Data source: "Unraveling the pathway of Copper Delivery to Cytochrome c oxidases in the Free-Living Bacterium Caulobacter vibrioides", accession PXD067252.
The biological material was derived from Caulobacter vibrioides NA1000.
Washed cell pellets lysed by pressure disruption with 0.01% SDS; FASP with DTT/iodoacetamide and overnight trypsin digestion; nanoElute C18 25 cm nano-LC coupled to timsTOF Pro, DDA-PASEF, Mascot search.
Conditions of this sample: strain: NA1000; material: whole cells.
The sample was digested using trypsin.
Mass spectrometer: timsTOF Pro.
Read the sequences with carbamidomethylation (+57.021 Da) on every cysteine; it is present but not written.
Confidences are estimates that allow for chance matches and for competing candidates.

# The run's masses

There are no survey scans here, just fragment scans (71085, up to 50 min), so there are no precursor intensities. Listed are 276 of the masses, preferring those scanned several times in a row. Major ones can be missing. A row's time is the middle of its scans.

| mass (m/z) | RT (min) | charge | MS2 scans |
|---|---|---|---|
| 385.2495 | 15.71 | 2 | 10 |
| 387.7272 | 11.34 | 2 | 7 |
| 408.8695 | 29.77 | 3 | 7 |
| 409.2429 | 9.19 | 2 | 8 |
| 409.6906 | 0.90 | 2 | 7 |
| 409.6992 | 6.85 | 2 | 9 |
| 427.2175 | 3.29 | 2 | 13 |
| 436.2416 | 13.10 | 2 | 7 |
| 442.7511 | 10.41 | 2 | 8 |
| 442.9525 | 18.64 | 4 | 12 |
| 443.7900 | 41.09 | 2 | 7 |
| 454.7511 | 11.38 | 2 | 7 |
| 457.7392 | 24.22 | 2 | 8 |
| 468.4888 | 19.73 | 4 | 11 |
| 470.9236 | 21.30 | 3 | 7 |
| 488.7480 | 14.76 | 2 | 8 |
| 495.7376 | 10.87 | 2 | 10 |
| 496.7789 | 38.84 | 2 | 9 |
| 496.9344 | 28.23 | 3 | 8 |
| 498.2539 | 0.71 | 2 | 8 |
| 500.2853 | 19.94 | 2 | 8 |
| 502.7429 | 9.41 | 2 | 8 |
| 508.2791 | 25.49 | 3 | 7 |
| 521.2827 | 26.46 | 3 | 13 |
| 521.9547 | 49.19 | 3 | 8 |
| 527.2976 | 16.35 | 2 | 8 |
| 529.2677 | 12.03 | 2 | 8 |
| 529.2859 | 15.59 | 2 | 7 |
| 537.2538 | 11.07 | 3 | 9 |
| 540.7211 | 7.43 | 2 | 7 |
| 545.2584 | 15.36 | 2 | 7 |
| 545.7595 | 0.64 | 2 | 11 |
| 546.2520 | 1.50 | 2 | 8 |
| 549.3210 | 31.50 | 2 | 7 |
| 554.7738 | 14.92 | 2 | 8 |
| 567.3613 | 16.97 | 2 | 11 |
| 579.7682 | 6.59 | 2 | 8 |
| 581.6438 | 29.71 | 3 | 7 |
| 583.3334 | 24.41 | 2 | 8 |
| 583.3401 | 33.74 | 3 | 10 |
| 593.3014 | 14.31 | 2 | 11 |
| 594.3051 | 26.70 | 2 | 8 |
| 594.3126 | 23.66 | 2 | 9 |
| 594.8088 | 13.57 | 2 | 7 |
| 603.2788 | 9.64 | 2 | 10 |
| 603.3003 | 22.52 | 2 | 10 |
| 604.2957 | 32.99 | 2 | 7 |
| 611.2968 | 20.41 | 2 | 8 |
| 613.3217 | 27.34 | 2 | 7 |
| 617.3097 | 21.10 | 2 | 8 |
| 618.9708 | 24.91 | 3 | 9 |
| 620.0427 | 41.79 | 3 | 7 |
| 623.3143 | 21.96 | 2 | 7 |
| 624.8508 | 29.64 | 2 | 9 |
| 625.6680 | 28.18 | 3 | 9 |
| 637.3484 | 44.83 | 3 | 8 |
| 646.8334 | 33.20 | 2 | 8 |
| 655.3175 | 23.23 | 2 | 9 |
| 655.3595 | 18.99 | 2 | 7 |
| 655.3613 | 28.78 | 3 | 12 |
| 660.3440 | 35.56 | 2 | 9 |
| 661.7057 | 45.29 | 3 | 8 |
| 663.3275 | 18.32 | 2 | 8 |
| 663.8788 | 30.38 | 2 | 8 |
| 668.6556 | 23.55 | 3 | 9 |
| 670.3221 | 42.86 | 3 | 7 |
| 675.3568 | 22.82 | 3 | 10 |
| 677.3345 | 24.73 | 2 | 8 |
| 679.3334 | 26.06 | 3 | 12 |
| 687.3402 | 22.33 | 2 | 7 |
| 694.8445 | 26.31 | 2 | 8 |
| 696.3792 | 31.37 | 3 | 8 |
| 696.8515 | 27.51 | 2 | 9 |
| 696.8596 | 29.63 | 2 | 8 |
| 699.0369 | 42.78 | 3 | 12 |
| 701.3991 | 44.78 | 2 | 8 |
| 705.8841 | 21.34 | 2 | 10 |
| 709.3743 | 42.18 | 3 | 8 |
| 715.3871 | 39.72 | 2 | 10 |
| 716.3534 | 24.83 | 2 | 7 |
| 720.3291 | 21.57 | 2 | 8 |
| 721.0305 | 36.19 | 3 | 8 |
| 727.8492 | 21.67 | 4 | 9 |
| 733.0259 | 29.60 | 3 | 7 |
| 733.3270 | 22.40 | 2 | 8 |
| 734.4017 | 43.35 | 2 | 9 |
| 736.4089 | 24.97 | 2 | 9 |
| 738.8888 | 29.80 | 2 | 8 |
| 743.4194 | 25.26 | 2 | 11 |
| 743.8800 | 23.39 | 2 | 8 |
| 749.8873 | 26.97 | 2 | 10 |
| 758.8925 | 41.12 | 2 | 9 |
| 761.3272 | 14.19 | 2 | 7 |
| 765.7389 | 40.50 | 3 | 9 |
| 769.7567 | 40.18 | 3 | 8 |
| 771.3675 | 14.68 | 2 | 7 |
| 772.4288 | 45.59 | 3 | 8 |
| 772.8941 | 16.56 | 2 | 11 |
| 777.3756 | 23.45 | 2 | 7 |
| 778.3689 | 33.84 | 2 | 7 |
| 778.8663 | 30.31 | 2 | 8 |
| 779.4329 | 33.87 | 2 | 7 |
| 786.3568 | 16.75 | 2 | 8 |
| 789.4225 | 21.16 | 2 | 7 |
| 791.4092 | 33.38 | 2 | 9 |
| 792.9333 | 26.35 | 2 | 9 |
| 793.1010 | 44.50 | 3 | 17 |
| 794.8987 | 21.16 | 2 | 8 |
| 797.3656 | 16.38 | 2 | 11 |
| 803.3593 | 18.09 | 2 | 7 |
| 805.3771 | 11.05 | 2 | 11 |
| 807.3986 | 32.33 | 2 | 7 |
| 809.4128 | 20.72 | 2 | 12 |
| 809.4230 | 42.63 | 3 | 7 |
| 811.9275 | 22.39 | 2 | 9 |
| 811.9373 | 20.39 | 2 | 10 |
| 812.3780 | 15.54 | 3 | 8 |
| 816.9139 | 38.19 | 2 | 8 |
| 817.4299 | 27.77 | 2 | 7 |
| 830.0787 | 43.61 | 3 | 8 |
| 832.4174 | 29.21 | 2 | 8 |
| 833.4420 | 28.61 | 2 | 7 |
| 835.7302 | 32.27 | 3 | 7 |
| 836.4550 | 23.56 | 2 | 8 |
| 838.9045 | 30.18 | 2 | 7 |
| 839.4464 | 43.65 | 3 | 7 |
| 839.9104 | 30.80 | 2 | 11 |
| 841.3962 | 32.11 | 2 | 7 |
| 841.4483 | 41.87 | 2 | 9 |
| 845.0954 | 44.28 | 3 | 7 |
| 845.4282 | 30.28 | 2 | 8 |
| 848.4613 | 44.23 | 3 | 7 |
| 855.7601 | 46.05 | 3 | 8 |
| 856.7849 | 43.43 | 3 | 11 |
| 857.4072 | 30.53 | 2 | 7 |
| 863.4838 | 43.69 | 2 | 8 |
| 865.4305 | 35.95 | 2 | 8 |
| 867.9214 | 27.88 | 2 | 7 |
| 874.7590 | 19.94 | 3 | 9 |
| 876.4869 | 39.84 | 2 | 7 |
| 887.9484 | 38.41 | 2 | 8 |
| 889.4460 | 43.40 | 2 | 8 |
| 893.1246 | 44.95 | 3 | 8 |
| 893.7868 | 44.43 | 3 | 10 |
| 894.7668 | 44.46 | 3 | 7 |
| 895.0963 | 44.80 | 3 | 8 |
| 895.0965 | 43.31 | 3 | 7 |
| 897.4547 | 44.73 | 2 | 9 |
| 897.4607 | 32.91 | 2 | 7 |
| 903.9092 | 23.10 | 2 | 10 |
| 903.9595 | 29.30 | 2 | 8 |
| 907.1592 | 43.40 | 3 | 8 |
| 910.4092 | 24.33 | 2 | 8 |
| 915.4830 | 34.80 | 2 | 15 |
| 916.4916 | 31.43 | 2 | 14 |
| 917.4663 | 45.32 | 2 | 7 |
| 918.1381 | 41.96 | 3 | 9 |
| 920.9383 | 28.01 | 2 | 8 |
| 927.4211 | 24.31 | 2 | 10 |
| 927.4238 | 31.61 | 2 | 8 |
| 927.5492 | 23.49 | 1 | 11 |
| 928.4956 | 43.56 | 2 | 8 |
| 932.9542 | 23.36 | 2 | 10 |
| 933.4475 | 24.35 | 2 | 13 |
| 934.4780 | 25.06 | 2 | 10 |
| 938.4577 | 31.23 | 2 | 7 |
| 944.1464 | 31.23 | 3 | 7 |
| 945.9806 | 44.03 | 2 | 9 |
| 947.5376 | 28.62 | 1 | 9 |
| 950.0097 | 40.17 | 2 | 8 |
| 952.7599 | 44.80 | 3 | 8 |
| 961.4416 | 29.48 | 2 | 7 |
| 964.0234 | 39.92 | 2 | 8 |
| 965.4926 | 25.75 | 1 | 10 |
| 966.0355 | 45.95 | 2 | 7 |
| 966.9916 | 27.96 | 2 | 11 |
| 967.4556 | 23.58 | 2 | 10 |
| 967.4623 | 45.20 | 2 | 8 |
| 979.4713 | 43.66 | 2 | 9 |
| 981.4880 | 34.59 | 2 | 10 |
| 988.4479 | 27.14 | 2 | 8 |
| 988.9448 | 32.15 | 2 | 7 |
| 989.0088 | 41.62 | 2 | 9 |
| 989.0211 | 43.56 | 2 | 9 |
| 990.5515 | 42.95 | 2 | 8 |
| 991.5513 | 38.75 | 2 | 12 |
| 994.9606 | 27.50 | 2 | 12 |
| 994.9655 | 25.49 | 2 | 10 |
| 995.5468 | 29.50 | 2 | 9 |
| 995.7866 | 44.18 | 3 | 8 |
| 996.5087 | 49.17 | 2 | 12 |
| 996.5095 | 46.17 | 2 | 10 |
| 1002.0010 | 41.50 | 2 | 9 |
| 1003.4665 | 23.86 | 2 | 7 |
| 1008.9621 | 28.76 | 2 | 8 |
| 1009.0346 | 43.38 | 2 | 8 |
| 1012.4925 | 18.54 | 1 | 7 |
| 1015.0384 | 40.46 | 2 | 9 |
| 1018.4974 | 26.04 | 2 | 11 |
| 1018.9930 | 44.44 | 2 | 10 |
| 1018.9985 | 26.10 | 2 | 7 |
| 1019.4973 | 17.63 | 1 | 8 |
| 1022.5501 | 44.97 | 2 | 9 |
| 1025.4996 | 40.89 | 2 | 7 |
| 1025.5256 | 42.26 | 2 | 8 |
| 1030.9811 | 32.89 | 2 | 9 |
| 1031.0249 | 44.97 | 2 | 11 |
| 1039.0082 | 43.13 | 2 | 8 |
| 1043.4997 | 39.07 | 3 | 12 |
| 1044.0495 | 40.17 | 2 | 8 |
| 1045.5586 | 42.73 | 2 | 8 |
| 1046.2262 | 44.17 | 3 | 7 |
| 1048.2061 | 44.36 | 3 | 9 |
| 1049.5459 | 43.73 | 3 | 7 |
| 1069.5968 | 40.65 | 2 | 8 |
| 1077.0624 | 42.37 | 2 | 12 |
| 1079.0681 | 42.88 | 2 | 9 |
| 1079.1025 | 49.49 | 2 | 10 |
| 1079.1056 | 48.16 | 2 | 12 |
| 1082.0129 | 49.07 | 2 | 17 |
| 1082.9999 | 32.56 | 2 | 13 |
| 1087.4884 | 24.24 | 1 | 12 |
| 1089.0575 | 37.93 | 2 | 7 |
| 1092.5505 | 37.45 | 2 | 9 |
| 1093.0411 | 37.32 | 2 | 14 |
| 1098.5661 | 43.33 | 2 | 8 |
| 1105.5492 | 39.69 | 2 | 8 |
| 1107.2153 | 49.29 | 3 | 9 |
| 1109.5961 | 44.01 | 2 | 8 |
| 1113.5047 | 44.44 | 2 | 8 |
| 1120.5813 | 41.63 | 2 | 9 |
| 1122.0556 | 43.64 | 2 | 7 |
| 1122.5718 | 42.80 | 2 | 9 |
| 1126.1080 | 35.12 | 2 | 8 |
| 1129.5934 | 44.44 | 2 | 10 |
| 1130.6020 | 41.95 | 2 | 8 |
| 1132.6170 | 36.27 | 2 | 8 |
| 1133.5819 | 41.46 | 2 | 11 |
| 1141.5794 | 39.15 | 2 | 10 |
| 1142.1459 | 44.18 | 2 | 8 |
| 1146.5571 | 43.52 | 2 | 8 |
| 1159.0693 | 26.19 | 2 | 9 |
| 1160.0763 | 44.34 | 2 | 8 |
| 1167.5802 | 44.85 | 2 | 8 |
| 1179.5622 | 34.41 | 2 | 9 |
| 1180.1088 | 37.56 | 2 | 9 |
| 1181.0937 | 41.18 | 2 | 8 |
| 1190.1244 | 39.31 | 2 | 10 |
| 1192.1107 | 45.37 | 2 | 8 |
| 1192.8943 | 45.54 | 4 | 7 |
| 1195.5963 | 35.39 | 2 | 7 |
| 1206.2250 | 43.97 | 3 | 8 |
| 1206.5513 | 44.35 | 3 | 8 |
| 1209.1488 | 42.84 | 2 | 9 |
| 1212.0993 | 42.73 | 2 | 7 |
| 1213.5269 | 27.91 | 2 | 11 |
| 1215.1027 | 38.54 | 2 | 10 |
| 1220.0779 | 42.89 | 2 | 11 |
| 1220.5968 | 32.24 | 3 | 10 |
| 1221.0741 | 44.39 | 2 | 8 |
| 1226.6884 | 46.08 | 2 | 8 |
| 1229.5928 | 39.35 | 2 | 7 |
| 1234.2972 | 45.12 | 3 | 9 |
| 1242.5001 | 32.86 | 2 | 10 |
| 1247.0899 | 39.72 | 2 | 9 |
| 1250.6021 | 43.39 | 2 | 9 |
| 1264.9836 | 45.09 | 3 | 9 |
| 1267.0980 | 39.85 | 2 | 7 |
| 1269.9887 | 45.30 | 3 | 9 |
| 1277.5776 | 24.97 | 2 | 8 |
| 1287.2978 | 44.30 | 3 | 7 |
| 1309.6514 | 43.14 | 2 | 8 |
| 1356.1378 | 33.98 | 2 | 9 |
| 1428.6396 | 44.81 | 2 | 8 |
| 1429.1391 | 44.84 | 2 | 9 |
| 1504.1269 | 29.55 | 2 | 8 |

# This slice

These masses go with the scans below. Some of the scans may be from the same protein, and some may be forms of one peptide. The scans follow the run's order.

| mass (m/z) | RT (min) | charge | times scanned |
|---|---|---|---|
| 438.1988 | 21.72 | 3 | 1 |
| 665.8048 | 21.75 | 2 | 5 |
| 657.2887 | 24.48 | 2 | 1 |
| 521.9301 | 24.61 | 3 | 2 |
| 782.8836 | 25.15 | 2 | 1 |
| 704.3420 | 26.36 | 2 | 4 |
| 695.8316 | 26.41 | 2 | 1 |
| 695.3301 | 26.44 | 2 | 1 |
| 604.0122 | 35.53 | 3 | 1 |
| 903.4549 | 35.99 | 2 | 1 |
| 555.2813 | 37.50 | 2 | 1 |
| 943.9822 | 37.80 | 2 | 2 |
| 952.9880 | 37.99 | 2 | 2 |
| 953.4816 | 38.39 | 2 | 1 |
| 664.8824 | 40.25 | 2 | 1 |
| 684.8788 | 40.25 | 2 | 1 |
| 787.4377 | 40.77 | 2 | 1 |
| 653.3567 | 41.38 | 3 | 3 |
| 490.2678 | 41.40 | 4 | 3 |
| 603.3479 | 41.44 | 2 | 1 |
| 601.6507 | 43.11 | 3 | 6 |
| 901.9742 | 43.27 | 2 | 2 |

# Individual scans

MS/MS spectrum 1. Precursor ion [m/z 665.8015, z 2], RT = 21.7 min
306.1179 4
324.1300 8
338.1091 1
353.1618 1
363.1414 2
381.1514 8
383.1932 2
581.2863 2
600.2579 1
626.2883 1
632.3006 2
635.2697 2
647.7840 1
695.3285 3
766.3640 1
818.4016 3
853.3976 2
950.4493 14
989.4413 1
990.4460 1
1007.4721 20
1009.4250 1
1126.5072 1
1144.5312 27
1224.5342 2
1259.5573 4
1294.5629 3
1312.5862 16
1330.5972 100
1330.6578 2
Assignment: ADHGPSANGMAFR
Confidence: almost certain, 99%
Competing matches: none found
Source protein: 4-hydroxyphenylpyruvate dioxygenase (CCNA_02616, A0A0H3CB33)
What each peak is: 581.29 is y5; 695.33 is y6; 766.36 is y7; 853.40 is y8; 950.45 is y9; 1007.47 is y10; 1144.53 is y11; 1259.56 is y12; 324.13 is b3; 381.15 is b4; 990.45 is y10-17; 306.12 is b3-18; 363.14 is b4-18; 1330.60 is prec

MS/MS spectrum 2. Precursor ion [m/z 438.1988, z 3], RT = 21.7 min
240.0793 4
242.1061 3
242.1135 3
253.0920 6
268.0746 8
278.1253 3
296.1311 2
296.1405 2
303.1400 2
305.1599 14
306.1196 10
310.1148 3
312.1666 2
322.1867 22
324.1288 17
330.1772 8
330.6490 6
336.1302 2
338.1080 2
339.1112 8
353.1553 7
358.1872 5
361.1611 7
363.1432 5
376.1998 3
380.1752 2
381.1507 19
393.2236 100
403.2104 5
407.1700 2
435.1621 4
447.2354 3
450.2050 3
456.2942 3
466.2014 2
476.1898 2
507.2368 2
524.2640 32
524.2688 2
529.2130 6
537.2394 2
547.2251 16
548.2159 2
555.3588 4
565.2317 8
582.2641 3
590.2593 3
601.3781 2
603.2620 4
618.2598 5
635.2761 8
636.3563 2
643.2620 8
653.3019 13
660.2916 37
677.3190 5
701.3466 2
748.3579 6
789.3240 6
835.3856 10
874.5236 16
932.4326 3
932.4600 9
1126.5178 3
Assignment: no confident match

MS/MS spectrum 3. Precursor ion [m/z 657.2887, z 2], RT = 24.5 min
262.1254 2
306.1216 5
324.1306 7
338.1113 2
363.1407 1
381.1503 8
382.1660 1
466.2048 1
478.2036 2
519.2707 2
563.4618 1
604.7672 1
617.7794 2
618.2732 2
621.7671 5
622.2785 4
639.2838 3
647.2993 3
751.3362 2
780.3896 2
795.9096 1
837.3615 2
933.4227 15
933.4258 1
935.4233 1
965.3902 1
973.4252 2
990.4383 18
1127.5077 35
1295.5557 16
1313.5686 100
Assignment: ADHGPSAN[-17.0265]GMAFR
Confidence: less likely, 35%
Competing matches: none found
Source protein: 4-hydroxyphenylpyruvate dioxygenase (CCNA_02616, A0A0H3CB33), if the peptide is right
What each peak is: 933.43 is y9; 990.44 is y10; 1127.51 is y11; 621.77 is y12^2; 324.13 is b3; 381.15 is b4; 478.20 is b5; 973.43 is y10-17; 306.12 is b3-18; 363.14 is b4-18; 618.27 is b7-18; 1313.57 is prec

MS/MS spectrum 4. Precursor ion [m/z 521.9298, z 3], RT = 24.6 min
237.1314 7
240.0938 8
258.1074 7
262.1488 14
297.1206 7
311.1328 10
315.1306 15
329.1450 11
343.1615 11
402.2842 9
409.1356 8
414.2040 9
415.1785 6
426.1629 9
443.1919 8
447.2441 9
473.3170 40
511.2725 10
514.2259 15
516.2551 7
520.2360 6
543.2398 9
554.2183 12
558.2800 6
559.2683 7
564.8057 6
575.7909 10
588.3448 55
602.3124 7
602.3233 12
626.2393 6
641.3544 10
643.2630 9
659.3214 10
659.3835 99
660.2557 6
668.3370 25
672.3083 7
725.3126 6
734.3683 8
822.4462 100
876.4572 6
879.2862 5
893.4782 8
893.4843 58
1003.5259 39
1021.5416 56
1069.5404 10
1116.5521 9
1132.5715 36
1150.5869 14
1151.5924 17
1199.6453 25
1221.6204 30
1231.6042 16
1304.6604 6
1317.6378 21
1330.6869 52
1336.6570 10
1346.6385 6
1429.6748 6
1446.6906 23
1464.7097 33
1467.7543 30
Assignment: VENAEQAYADAVKR
Confidence: almost certain, 99%
Competing matches: none found
Source protein: 4-hydroxyphenylpyruvate dioxygenase (CCNA_02616, A0A0H3CB33)
What each peak is: 402.28 is y3; 473.32 is y4; 588.34 is y5; 659.38 is y6; 822.45 is y7; 893.48 is y8; 447.24 is y8^2; 1021.54 is y9; 511.27 is y9^2; 1150.59 is y10; 575.79 is y10^2; 1221.62 is y11; 668.34 is y12^2; 1464.71 is y13; 343.16 is b3; 414.20 is b4; 543.24 is b5; 876.46 is y8-17; 1003.53 is y9-18; 1132.57 is y10-18; 602.31 is y11-18^2; 1317.64 is y12-18; 659.32 is y12-18^2; 1446.69 is y13-18; 725.31 is b7-17; 516.26 is prec-17^3; 258.11 is int EQ; 297.12 is int ENA-18; 311.13 is int AEQ-18; 315.13 is int ENA; 329.15 is int AEQ; 1151.59 is y10 13C

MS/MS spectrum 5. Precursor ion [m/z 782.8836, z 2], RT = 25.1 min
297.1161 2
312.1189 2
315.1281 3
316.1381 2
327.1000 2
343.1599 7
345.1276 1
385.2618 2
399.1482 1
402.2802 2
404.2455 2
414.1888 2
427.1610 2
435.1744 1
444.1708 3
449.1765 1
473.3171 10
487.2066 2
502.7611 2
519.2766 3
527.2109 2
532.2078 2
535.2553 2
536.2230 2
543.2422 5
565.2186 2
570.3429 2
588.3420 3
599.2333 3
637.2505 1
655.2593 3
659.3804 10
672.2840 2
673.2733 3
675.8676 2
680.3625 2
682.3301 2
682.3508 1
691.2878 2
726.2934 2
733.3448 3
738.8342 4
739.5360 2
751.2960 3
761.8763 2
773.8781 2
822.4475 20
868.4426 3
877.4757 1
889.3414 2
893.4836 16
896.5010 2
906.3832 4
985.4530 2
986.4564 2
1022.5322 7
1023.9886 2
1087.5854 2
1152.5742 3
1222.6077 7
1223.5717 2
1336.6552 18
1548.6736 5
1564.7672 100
Against scan 4, this peptide measures about 0.99 Da heavier. Shared peaks include scan 4's b3, b5, y3, y4, y5, y6, y7 and y8. Shifted by that mass: scan 4's y9 to 1022.53, y11 to 1222.61.
Assignment: VENAEQ[+0.9840]AYADAVKR
Confidence: almost certain, 99%
Competing matches: none found
Source protein: 4-hydroxyphenylpyruvate dioxygenase (CCNA_02616, A0A0H3CB33)
What each peak is: 402.28 is y3; 473.32 is y4; 588.34 is y5; 659.38 is y6; 822.45 is y7; 893.48 is y8; 1022.53 is y9; 1222.61 is y11; 1336.66 is y12; 733.34 is y13^2; 343.16 is b3; 543.24 is b5; 672.28 is b6; 906.38 is b8; 385.26 is y3-17; 570.34 is y5-18; 502.76 is y9-18^2; 655.26 is b6-17; 726.29 is b7-17; 889.34 is b8-17; 773.88 is prec-18^2; 1564.77 is prec; 315.13 is int ENA; 444.17 is int ENAE

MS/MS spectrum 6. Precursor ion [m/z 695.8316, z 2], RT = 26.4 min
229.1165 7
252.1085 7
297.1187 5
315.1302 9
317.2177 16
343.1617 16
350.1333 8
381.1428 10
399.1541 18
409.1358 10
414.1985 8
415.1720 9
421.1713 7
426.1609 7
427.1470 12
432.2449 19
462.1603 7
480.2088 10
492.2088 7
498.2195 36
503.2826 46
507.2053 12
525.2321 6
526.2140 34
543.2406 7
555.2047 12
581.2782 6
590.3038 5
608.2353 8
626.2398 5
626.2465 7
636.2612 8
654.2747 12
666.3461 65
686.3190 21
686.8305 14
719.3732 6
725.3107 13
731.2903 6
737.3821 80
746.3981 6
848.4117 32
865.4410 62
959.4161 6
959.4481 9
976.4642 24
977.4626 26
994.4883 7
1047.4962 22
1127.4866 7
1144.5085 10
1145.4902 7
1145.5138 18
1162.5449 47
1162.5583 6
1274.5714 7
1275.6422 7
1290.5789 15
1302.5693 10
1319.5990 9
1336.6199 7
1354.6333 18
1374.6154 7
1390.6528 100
Assignment: VENAEQ[-17.0265]AYADAVK
Confidence: less likely, 35%
Competing matches: none found
Source protein: 4-hydroxyphenylpyruvate dioxygenase (CCNA_02616, A0A0H3CB33), if the peptide is right
What each peak is: 317.22 is y3; 432.24 is y4; 503.28 is y5; 666.35 is y6; 737.38 is y7; 848.41 is y8; 977.46 is y9; 1162.54 is y11; 229.12 is b2; 343.16 is b3; 414.20 is b4; 543.24 is b5; 654.27 is b6; 725.31 is b7; 959.42 is b9; 719.37 is y7-18; 959.45 is y9-18; 1145.51 is y11-17; 525.23 is b5-18; 526.21 is b5-17; 636.26 is b6-18; 686.83 is prec-18^2; 1390.65 is prec; 297.12 is int ENA-18; 315.13 is int ENA; 350.13 is int YAD; 421.17 is int AYAD; 426.16 is int NAEQ[-17.0265]

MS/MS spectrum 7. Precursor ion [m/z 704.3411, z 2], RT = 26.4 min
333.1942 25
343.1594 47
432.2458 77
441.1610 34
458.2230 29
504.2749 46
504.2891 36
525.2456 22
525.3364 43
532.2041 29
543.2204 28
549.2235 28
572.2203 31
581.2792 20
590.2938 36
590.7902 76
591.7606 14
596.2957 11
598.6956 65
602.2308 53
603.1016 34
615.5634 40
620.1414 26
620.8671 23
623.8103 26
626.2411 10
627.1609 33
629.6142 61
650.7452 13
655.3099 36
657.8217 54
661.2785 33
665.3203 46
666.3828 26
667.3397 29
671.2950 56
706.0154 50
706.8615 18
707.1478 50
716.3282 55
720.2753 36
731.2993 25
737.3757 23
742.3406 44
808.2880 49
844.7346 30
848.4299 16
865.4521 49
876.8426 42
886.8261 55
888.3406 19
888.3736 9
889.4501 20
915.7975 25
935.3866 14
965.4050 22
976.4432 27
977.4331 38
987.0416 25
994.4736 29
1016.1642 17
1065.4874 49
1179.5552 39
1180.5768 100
Compared with scan 4, this peptide measures about 156.10 Da lighter. The peaks in common include that scan's b3. Moved by the same mass, divided by the ion's charge: that scan's y5 to 432.25 (y4 here), y8 to 737.38 (y7 here), y9 to 865.45 (y8 here), y10 to 994.47 (y9 here), y12^2 to 590.29 (y11^2 here).
Assignment: VENAEQAYADAVK
Confidence: almost certain, 99%
Competing matches: none found
Source protein: 4-hydroxyphenylpyruvate dioxygenase (CCNA_02616, A0A0H3CB33)
What each peak is: 432.25 is y4; 737.38 is y7; 865.45 is y8; 994.47 is y9; 1179.56 is y11; 590.29 is y11^2; 343.16 is b3; 671.30 is b6; 742.34 is b7; 976.44 is b9; 848.43 is y8-17; 581.28 is y11-18^2; 888.37 is b8-17

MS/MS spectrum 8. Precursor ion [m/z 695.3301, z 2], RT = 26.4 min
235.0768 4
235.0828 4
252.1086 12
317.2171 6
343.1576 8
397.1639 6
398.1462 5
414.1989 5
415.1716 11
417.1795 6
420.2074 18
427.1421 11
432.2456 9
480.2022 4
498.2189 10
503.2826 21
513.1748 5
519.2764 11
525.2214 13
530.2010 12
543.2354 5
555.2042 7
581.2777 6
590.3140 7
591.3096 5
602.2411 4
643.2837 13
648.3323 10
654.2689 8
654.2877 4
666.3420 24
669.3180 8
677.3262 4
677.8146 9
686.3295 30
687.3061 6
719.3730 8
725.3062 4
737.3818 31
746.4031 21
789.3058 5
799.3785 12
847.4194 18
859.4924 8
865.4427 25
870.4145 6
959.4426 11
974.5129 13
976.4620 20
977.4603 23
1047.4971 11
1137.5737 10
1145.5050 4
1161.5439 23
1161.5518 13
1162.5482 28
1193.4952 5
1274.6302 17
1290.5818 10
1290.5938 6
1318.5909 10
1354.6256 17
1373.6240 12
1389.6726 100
Against scan 7, this peptide measures about 18.02 Da lighter. Recurring here: that scan's b3, y4, y7 and y8. Shifted by that mass, divided by the ion's charge: scan 7's y9 to 976.46, y11 to 1161.55, y11^2 to 581.28.
Assignment: VENAE[-18.0106]QAYADAVK
Confidence: highly likely, 85%
Competing matches: none found
Source protein: 4-hydroxyphenylpyruvate dioxygenase (CCNA_02616, A0A0H3CB33)
What each peak is: 317.22 is y3; 432.25 is y4; 503.28 is y5; 666.34 is y6; 737.38 is y7; 865.44 is y8; 976.46 is y9; 1047.50 is y10; 1161.55 is y11; 581.28 is y11^2; 1290.59 is y12; 343.16 is b3; 414.20 is b4; 525.22 is b5; 648.33 is y6-18; 719.37 is y7-18; 847.42 is y8-18; 959.44 is y9-17; 397.16 is b4-17; 686.33 is prec-18^2; 977.46 is y9 13C

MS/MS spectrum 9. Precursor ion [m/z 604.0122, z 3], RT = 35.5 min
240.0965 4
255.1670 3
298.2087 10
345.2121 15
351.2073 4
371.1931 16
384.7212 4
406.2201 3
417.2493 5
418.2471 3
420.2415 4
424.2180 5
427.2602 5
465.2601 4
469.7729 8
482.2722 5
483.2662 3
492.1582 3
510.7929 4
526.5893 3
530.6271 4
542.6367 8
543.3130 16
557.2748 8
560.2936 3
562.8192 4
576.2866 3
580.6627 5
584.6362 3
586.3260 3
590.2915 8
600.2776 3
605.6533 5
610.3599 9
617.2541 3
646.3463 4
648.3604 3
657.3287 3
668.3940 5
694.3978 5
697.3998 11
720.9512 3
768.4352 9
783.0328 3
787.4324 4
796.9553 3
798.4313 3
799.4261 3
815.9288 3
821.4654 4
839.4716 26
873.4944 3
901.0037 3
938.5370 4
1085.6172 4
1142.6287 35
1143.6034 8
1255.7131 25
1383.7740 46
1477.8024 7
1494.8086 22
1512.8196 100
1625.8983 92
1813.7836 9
Assignment: ALIEQLGFVAASKHPTK
Confidence: almost certain, 99%
Competing matches: none found
Source protein: 4-hydroxyphenylpyruvate dioxygenase (CCNA_02616, A0A0H3CB33)
What each peak is: 345.21 is y3; 482.27 is y4; 610.36 is y5; 697.40 is y6; 768.44 is y7; 384.72 is y7^2; 839.47 is y8; 420.24 is y8^2; 938.54 is y9; 469.77 is y9^2; 1085.62 is y10; 543.31 is y10^2; 1142.63 is y11; 1255.71 is y12; 1383.77 is y13; 1512.82 is y14; 1625.90 is y15; 542.64 is y15^3; 298.21 is b3; 427.26 is b4; 668.39 is b6; 821.47 is y8-18; 562.82 is y11-18^2; 1494.81 is y14-18; 371.19 is int IEQ; 417.25 is int LGFV

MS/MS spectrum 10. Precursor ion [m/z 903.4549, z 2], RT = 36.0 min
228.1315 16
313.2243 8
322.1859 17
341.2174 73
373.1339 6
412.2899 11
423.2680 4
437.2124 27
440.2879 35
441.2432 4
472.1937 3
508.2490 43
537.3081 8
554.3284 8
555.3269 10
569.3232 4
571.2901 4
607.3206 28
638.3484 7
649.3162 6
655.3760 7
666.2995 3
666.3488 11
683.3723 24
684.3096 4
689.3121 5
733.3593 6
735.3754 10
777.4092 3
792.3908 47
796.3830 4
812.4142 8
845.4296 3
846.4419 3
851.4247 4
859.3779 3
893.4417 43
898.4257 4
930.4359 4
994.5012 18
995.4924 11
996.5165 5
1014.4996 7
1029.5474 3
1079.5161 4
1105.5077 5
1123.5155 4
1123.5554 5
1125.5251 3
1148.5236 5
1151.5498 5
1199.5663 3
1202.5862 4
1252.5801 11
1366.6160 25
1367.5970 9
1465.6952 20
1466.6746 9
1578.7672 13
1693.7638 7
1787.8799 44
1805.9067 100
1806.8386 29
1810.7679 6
Assignment: NLIVNEETTGQVADFR
Confidence: almost certain, 99%
Competing matches: none found
Source protein: 4-hydroxyphenylpyruvate dioxygenase (CCNA_02616, A0A0H3CB33)
What each peak is: 322.19 is y2; 437.21 is y3; 508.25 is y4; 607.32 is y5; 735.38 is y6; 792.39 is y7; 893.44 is y8; 994.50 is y9; 1123.56 is y10; 1252.58 is y11; 1366.62 is y12; 1465.70 is y13; 733.36 is y13^2; 1578.77 is y14; 846.44 is y15^2; 228.13 is b2; 341.22 is b3; 440.29 is b4; 554.33 is b5; 683.37 is b6; 812.41 is b7; 1014.50 is b9; 1199.57 is b11; 1105.51 is y10-18; 423.27 is b4-17; 537.31 is b5-17; 666.35 is b6-17; 996.52 is b9-18; 313.22 is a3; 412.29 is a4; 655.38 is a6; 1805.91 is prec; 373.13 is int NEE

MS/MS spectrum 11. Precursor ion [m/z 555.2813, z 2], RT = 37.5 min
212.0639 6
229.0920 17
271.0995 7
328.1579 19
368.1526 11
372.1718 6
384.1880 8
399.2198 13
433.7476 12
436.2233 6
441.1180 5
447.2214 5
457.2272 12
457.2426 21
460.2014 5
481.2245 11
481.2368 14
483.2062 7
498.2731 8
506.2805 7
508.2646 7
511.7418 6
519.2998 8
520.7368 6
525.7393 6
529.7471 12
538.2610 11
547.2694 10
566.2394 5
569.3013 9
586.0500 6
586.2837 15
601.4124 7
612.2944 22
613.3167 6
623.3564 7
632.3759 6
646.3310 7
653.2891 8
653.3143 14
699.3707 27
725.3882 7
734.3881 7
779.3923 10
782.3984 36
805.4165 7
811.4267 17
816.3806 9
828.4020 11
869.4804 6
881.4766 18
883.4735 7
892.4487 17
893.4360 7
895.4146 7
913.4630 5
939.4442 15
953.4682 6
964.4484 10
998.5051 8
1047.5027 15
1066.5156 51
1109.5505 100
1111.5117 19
Assignment: NNVGLDLLDH
Confidence: almost certain, 99%
Competing matches: none found
Source protein: 4-hydroxyphenylpyruvate dioxygenase (CCNA_02616, A0A0H3CB33)
What each peak is: 271.10 is y2; 384.19 is y3; 612.29 is y5; 725.39 is y6; 782.40 is y7; 881.48 is y8; 229.09 is b2; 328.16 is b3; 498.27 is b5; 212.06 is b2-17; 368.15 is b4-17; 481.24 is b5-17; 1109.55 is prec; 399.22 is int GLDL; 457.23 is int DLLD

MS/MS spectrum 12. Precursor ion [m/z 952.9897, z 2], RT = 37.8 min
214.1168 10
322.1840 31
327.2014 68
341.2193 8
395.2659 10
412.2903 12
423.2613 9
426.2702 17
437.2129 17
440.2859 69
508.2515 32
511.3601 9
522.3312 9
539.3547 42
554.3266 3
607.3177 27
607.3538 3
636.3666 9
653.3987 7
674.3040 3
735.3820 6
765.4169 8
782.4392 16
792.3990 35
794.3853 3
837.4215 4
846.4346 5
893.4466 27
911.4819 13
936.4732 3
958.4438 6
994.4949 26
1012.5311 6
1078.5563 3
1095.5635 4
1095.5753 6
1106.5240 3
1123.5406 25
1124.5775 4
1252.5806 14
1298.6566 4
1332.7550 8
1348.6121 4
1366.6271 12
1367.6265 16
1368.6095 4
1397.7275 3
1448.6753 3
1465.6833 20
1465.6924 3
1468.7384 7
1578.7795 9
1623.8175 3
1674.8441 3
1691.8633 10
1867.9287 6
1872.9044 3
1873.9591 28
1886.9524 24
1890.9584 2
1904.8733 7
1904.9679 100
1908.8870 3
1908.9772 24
Compared with scan 10, this peptide measures about 99.07 Da heavier. Shared peaks include scan 10's y8, y9, y10, y11, y12, y13, y14 and y15^2. Moved by the same mass: scan 10's b2 to 327.20 (b3 here), b3 to 440.29 (b4 here), b4 to 539.35 (b5 here), b5 to 653.40 (b6 here), b6 to 782.44 (b7 here).
Assignment: VNLIVNEETTGQVADFR
Confidence: almost certain, 99%
Competing matches: none found
Source protein: 4-hydroxyphenylpyruvate dioxygenase (CCNA_02616, A0A0H3CB33)
What each peak is: 322.18 is y2; 437.21 is y3; 508.25 is y4; 607.32 is y5; 735.38 is y6; 792.40 is y7; 893.45 is y8; 994.49 is y9; 1123.54 is y10; 1252.58 is y11; 1366.63 is y12; 1465.69 is y13; 1578.78 is y14; 1691.86 is y15; 846.43 is y15^2; 214.12 is b2; 327.20 is b3; 440.29 is b4; 539.35 is b5; 653.40 is b6; 782.44 is b7; 911.48 is b8; 1012.53 is b9; 1298.66 is b12; 1397.73 is b13; 1348.61 is y12-18; 1448.68 is y13-17; 1674.84 is y15-17; 837.42 is y15-18^2; 423.26 is b4-17; 522.33 is b5-17; 636.37 is b6-17; 765.42 is b7-17; 1095.56 is b10-18; 412.29 is a4; 511.36 is a5; 1904.97 is prec; 341.22 is int NLI; 1367.63 is y12 13C

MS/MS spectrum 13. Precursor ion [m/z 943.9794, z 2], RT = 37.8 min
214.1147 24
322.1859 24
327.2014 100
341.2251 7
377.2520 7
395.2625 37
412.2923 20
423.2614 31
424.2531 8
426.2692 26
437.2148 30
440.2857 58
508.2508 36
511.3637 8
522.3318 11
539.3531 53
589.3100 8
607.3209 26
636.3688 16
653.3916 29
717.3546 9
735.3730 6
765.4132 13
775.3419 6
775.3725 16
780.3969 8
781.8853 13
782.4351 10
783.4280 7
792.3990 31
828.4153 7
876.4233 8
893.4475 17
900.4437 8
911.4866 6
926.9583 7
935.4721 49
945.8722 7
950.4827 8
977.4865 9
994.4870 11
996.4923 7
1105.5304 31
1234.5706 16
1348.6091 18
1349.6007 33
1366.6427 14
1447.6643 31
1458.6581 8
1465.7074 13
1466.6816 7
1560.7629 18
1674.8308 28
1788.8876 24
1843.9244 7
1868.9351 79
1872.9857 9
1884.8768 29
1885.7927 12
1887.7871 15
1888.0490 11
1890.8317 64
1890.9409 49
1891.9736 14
Relative to scan 12, this peptide measures about 18.02 Da lighter. Recurring here: scan 12's y2, y3, y4, y5, y6, y7, y8 and y9. Moved by the same mass: that scan's y10 to 1105.53, y11 to 1234.57, y12 to 1348.61, y13 to 1447.66, y14 to 1560.76.
Assignment: VNLIVNEE[-18.0106]TTGQVADFR
Confidence: about even, 60%
Competing matches: VNLIVNEET[-18.0106]TGQVADFR [less likely, 30%]
Source protein: 4-hydroxyphenylpyruvate dioxygenase (CCNA_02616, A0A0H3CB33)
What each peak is for the leading candidate: 322.19 is y2; 437.21 is y3; 508.25 is y4; 607.32 is y5; 735.37 is y6; 792.40 is y7; 893.45 is y8; 994.49 is y9; 1105.53 is y10; 1234.57 is y11; 1348.61 is y12; 1447.66 is y13; 1560.76 is y14; 214.11 is b2; 327.20 is b3; 440.29 is b4; 539.35 is b5; 653.39 is b6; 782.44 is b7; 589.31 is y5-18; 717.35 is y6-18; 775.37 is y7-17; 876.42 is y8-17; 828.42 is y15-18^2; 423.26 is b4-17; 522.33 is b5-17; 636.37 is b6-17; 765.41 is b7-17; 977.49 is b9-17; 412.29 is a4; 935.47 is prec-17^2

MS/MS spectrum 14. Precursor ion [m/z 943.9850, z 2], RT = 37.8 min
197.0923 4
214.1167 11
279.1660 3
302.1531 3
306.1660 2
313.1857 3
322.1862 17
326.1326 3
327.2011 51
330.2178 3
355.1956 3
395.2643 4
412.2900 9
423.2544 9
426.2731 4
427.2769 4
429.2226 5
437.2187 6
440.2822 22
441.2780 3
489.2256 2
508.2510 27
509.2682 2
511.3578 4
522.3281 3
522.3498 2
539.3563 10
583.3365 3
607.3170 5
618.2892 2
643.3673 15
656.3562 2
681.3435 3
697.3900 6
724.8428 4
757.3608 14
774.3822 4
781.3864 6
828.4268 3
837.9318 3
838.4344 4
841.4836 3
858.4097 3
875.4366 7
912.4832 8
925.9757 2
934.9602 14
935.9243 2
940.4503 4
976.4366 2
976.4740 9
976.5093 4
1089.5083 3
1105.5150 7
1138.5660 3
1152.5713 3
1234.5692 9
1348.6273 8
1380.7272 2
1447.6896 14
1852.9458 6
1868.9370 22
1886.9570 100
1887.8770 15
Relative to scan 12, the neutral mass is about 18.01 Da lighter. The peaks in common include scan 12's b2, b3, b4, b5, y2, y3, y4 and y5. Moved by the same mass: scan 12's y8 to 875.44, y9 to 976.47, y10 to 1105.52, y11 to 1234.57, y12 to 1348.63.
Assignment: VNLIVNEETT[-18.0106]GQVADFR
Confidence: about even, 55%
Competing matches: none found
Source protein: 4-hydroxyphenylpyruvate dioxygenase (CCNA_02616, A0A0H3CB33), if the peptide is right
What each peak is: 322.19 is y2; 437.22 is y3; 508.25 is y4; 607.32 is y5; 875.44 is y8; 976.47 is y9; 1105.52 is y10; 1234.57 is y11; 1348.63 is y12; 1447.69 is y13; 214.12 is b2; 327.20 is b3; 440.28 is b4; 539.36 is b5; 1152.57 is b11; 774.38 is y7-18; 858.41 is y8-17; 429.22 is y8-18^2; 828.43 is y15-18^2; 197.09 is b2-17; 423.25 is b4-17; 522.33 is b5-17; 412.29 is a4; 511.36 is a5; 934.96 is prec-18^2; 1886.96 is prec

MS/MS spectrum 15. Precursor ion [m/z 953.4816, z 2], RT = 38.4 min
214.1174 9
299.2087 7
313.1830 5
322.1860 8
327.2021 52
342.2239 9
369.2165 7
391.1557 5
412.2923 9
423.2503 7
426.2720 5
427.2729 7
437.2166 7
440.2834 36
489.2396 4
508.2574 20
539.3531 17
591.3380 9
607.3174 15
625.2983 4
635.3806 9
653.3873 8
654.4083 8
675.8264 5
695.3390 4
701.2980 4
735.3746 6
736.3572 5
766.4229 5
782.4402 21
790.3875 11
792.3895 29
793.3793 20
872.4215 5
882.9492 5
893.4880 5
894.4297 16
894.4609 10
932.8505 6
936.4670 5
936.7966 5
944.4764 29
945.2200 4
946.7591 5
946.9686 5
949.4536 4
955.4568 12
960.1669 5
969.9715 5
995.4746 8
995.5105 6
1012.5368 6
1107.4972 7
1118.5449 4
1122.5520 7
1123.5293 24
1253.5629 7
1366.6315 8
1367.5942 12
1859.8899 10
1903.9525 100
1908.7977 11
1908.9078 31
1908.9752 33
Against scan 12, this peptide measures about 0.98 Da heavier. Recurring here: scan 12's b5, b6, b7, b9, y2, y3, y4 and y5. Moved by the same mass: that scan's y6 to 736.36, y7 to 793.38, y8 to 894.43, y9 to 995.47, y11 to 1253.56.
Assignment: VNLIVNEETTGQ[+0.9840]VADFR
Confidence: highly likely, 95%
Competing matches: none found
Source protein: 4-hydroxyphenylpyruvate dioxygenase (CCNA_02616, A0A0H3CB33)
What each peak is: 322.19 is y2; 437.22 is y3; 508.26 is y4; 607.32 is y5; 736.36 is y6; 793.38 is y7; 894.43 is y8; 995.47 is y9; 1253.56 is y11; 1367.59 is y12; 790.39 is y14^2; 214.12 is b2; 327.20 is b3; 440.28 is b4; 539.35 is b5; 653.39 is b6; 782.44 is b7; 1012.54 is b9; 489.24 is y9-18^2; 1107.50 is y10-17; 635.38 is b6-18; 894.46 is b8-17; 995.51 is b9-17; 299.21 is a3; 412.29 is a4; 944.48 is prec-18^2

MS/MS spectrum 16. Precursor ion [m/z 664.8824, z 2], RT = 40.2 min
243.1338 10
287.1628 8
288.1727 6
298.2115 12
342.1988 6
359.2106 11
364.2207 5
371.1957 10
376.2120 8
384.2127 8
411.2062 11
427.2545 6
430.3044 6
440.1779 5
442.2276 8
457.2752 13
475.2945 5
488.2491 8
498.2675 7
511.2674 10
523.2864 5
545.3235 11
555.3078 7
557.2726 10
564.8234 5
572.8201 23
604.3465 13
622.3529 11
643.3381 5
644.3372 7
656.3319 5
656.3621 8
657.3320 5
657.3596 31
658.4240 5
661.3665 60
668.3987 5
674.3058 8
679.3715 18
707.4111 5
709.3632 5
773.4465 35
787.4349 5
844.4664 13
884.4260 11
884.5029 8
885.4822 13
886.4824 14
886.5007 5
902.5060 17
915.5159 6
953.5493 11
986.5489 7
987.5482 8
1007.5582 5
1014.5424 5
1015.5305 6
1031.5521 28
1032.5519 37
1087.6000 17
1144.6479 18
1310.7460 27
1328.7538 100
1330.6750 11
Assignment: no confident match

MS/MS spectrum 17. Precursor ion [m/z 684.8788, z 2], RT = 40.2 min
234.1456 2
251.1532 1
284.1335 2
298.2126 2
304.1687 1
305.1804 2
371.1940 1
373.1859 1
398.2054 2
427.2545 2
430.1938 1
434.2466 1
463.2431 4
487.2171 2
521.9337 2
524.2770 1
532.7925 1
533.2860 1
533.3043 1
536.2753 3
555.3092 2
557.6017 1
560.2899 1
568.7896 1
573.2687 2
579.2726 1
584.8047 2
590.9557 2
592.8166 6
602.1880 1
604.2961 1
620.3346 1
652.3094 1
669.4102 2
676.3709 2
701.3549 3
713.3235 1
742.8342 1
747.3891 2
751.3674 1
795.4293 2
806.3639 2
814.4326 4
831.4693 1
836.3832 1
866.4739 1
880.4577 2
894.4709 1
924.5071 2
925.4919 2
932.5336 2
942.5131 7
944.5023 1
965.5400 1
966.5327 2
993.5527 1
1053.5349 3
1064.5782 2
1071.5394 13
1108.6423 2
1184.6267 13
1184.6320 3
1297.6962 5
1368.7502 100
Assignment: none found

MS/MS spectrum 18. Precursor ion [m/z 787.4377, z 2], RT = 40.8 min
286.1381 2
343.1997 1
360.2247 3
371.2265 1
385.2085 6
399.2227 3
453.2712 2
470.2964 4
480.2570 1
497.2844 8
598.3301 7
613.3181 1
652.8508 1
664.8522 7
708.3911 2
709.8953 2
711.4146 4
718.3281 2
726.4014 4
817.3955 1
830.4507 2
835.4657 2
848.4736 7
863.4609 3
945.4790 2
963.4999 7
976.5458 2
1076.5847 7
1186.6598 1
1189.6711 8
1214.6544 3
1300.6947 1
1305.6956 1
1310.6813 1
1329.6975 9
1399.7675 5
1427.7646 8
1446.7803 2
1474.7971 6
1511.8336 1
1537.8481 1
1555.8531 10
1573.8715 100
Assignment: VGLDLLDHLTHNVK
Confidence: almost certain, 99%
Competing matches: none found
Source protein: 4-hydroxyphenylpyruvate dioxygenase (CCNA_02616, A0A0H3CB33)
What each peak is: 360.22 is y3; 497.28 is y4; 598.33 is y5; 711.41 is y6; 848.47 is y7; 963.50 is y8; 1076.58 is y9; 1189.67 is y10; 652.85 is y11^2; 1474.80 is y13; 385.21 is b4; 726.40 is b7; 863.46 is b8; 976.55 is b9; 1214.65 is b11; 664.85 is b12^2; 1427.76 is b13; 343.20 is y3-17; 480.26 is y4-17; 1399.77 is y12-18; 708.39 is b7-18; 1310.68 is b12-18; 835.47 is a8; 1186.66 is a11; 1573.87 is prec; 286.14 is int GLD; 399.22 is int GLDL

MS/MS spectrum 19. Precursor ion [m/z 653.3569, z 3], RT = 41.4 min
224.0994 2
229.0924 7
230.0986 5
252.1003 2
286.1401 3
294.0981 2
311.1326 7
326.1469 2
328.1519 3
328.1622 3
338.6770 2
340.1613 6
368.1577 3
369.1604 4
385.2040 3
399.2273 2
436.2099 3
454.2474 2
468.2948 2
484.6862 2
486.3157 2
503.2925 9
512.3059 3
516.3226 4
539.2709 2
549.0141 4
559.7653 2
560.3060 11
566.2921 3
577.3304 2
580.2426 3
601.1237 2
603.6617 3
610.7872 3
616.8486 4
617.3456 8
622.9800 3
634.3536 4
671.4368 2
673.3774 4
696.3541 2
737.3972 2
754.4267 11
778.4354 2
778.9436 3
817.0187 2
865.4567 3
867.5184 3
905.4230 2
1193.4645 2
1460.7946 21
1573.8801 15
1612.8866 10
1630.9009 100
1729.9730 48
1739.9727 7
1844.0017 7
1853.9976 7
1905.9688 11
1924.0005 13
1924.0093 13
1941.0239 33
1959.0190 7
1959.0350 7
Relative to scan 11, this peptide measures about 848.50 Da heavier. Recurring here: that scan's b2 and b3. Shifted by that mass: that scan's y5 to 1460.79 (y12 here), y6 to 1573.88 (y13 here), y7 to 1630.90 (y14 here), y8 to 1729.97 (y15 here).
Assignment: NNVGLDLLDHLTHNVKR
Confidence: almost certain, 99%
Competing matches: none found
Source protein: 4-hydroxyphenylpyruvate dioxygenase (CCNA_02616, A0A0H3CB33)
What each peak is: 516.32 is y4; 754.43 is y6; 867.52 is y7; 560.31 is y9^2; 616.85 is y10^2; 673.38 is y11^2; 1460.79 is y12; 1573.88 is y13; 1630.90 is y14; 1729.97 is y15; 577.33 is y15^3; 1844.00 is y16; 229.09 is b2; 328.16 is b3; 737.40 is y6-17; 778.44 is y13-18^2; 778.94 is y13-17^2; 1612.89 is y14-18; 311.13 is b3-17; 368.16 is b4-17; 286.14 is int GLD

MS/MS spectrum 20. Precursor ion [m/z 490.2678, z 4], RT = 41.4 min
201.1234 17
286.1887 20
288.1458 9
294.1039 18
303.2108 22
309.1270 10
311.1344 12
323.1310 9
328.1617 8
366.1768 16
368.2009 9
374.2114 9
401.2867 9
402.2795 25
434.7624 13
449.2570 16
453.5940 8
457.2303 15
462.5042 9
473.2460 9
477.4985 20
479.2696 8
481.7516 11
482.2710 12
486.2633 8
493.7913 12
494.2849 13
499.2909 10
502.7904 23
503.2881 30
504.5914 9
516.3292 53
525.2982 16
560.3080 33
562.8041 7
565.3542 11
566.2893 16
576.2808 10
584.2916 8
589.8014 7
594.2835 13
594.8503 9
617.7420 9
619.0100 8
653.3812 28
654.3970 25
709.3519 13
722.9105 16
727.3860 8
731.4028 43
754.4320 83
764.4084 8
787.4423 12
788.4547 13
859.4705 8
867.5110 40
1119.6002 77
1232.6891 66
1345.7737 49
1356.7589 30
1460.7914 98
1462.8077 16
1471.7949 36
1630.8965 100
Same neutral mass as scan 19, at another charge and at about the same time. The peaks in common include scan 19's b3, y4, y6, y7, y9^2, y12 and y14.
Assignment: NNVGLDLLDHLTHNVKR
Confidence: almost certain, 99%
Competing matches: none found
Source protein: 4-hydroxyphenylpyruvate dioxygenase (CCNA_02616, A0A0H3CB33)
What each peak is: 303.21 is y2; 402.28 is y3; 516.33 is y4; 653.38 is y5; 754.43 is y6; 867.51 is y7; 502.79 is y8^2; 1119.60 is y9; 560.31 is y9^2; 1232.69 is y10; 1345.77 is y11; 449.26 is y11^3; 1460.79 is y12; 787.44 is y13^2; 525.30 is y13^3; 1630.90 is y14; 328.16 is b3; 286.19 is y2-17; 499.29 is y4-17; 493.79 is y8-18^2; 494.28 is y8-17^2; 311.13 is b3-17; 709.35 is b7-17; 366.18 is int LDH; 457.23 is int DLLD; 479.27 is int HNVK

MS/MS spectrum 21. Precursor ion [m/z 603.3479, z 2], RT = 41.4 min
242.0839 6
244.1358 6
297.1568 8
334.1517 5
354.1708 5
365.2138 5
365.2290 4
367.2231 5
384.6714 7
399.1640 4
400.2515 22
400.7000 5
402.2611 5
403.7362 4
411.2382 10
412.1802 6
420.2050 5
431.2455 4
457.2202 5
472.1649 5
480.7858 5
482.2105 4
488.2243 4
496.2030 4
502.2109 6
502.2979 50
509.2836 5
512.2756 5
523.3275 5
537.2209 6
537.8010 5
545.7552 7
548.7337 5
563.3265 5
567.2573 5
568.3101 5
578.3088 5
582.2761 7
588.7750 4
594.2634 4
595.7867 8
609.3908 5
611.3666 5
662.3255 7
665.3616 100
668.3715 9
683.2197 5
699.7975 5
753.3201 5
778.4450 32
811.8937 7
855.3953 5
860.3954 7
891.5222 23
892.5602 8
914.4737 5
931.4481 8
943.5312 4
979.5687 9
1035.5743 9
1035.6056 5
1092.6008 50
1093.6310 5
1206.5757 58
Assignment: IGGSLLYLVDR
Confidence: almost certain, 99%
Competing matches: none found
Source protein: 4-hydroxyphenylpyruvate dioxygenase (CCNA_02616, A0A0H3CB33)
What each peak is: 502.30 is y4; 665.36 is y5; 778.45 is y6; 891.52 is y7; 1035.57 is y9; 1092.60 is y10; 509.28 is y9-18^2; 537.80 is y10-18^2; 297.16 is b4-18; 523.33 is b6-18

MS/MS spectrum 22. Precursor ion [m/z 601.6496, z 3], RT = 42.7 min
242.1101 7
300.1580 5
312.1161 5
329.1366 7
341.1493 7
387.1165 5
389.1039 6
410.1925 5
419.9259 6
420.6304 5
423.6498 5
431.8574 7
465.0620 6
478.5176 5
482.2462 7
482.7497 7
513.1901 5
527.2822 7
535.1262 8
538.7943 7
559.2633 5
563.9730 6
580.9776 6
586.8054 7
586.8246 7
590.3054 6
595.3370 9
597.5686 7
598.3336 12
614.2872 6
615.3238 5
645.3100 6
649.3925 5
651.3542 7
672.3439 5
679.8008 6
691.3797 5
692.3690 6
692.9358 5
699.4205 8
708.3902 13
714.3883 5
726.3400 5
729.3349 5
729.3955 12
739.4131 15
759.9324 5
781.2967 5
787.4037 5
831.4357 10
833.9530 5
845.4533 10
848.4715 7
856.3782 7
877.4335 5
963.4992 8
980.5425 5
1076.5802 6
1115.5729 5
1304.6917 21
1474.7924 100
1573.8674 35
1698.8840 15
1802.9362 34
Compared with scan 18, this peptide measures about 229.07 Da heavier. The peaks in common include scan 18's y5, y7, y8, y9 and y13.
Assignment: NN[+0.9840]VGLDLLDHLTHNVK
Confidence: about even, 55%
Competing matches: N[+0.9840]NVGLDLLDHLTHNVK [about even, 40%]
Source protein: 4-hydroxyphenylpyruvate dioxygenase (CCNA_02616, A0A0H3CB33)
What each peak is for the leading candidate: 598.33 is y5; 848.47 is y7; 963.50 is y8; 1076.58 is y9; 538.79 is y9^2; 595.34 is y10^2; 1304.69 is y11; 1474.79 is y13; 1573.87 is y14; 586.82 is y10-17^2; 729.40 is y13-17^2; 312.12 is b3-17; 1802.94 is prec

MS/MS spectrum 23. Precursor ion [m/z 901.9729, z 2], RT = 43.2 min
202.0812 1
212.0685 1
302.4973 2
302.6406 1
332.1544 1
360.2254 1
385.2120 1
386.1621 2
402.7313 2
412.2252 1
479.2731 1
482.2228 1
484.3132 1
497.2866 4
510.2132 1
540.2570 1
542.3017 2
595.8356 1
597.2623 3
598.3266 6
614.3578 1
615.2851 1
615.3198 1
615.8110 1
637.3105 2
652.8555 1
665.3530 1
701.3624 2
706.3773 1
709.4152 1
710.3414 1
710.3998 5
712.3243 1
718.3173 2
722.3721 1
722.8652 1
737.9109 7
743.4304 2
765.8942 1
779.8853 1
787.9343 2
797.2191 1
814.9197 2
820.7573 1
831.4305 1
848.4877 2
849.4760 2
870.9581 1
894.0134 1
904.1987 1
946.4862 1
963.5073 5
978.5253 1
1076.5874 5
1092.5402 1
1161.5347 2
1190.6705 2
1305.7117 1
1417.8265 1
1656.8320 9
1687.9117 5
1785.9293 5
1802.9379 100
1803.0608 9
Assignment: NN[+0.9840]VGLDLLDHLTHNVK
Confidence: about even, 45%
Competing matches: N[+0.9840]NVGLDLLDHLTHNVK [less likely, 20%]
Source protein: 4-hydroxyphenylpyruvate dioxygenase (CCNA_02616, A0A0H3CB33), if the peptide is right
What each peak is for the leading candidate: 360.23 is y3; 497.29 is y4; 598.33 is y5; 848.49 is y7; 963.51 is y8; 1076.59 is y9; 652.86 is y11^2; 737.91 is y13^2; 386.16 is b4; 1092.54 is b10; 722.37 is b13^2; 1656.83 is b15; 479.27 is y4-18; 946.49 is y8-17; 212.07 is b2-18; 482.22 is b5-17; 597.26 is b6-17; 710.34 is b7-17; 202.08 is a2; 385.21 is int N[+0.9840]VGL

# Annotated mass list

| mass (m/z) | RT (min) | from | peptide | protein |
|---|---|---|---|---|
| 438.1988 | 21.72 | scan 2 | unknown | - |
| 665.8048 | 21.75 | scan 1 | ADHGPSANGMAFR | 4-hydroxyphenylpyruvate dioxygenase (A0A0H3CB33) |
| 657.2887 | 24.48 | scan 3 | ADHGPSAN[-17.0265]GMAFR (only a guess) | 4-hydroxyphenylpyruvate dioxygenase (A0A0H3CB33), if the peptide is right |
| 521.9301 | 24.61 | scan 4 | VENAEQAYADAVKR | 4-hydroxyphenylpyruvate dioxygenase (A0A0H3CB33) |
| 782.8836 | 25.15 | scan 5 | VENAEQ[+0.9840]AYADAVKR | 4-hydroxyphenylpyruvate dioxygenase (A0A0H3CB33) |
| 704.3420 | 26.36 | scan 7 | VENAEQAYADAVK | 4-hydroxyphenylpyruvate dioxygenase (A0A0H3CB33) |
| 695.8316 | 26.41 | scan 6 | VENAEQ[-17.0265]AYADAVK (only a guess) | 4-hydroxyphenylpyruvate dioxygenase (A0A0H3CB33), if the peptide is right |
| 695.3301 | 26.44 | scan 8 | VENAE[-18.0106]QAYADAVK | 4-hydroxyphenylpyruvate dioxygenase (A0A0H3CB33) |
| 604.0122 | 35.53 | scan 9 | ALIEQLGFVAASKHPTK | 4-hydroxyphenylpyruvate dioxygenase (A0A0H3CB33) |
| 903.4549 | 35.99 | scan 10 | NLIVNEETTGQVADFR | 4-hydroxyphenylpyruvate dioxygenase (A0A0H3CB33) |
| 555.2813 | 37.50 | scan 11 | NNVGLDLLDH | 4-hydroxyphenylpyruvate dioxygenase (A0A0H3CB33) |
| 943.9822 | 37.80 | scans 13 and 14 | VNLIVNEE[-18.0106]TTGQVADFR (site uncertain) | 4-hydroxyphenylpyruvate dioxygenase (A0A0H3CB33) |
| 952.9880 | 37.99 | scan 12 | VNLIVNEETTGQVADFR | 4-hydroxyphenylpyruvate dioxygenase (A0A0H3CB33) |
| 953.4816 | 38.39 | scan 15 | VNLIVNEETTGQ[+0.9840]VADFR | 4-hydroxyphenylpyruvate dioxygenase (A0A0H3CB33) |
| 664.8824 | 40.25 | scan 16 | unknown | - |
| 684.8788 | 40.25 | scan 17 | unknown | - |
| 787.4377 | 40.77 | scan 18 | VGLDLLDHLTHNVK | 4-hydroxyphenylpyruvate dioxygenase (A0A0H3CB33) |
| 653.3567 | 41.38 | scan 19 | NNVGLDLLDHLTHNVKR | 4-hydroxyphenylpyruvate dioxygenase (A0A0H3CB33) |
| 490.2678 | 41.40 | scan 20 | NNVGLDLLDHLTHNVKR | 4-hydroxyphenylpyruvate dioxygenase (A0A0H3CB33) |
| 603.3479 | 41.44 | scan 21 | IGGSLLYLVDR | 4-hydroxyphenylpyruvate dioxygenase (A0A0H3CB33) |
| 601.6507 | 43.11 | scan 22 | NN[+0.9840]VGLDLLDHLTHNVK (site uncertain) | 4-hydroxyphenylpyruvate dioxygenase (A0A0H3CB33) |
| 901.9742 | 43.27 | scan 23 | NN[+0.9840]VGLDLLDHLTHNVK (only a guess) | 4-hydroxyphenylpyruvate dioxygenase (A0A0H3CB33), if the peptide is right |

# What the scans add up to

- Scans 1, 4, 5, 7, 8, 9, 10, 11, 12, 13, 15, 18, 19, 20, 21 and 22: 11 peptides of 4-hydroxyphenylpyruvate dioxygenase (CCNA_02616, A0A0H3CB33). These scans cover residues 30-46, 56-99, 121-131 and 155-171 of its 357 residues. Scans 3, 6, 14 and 23 may belong here too.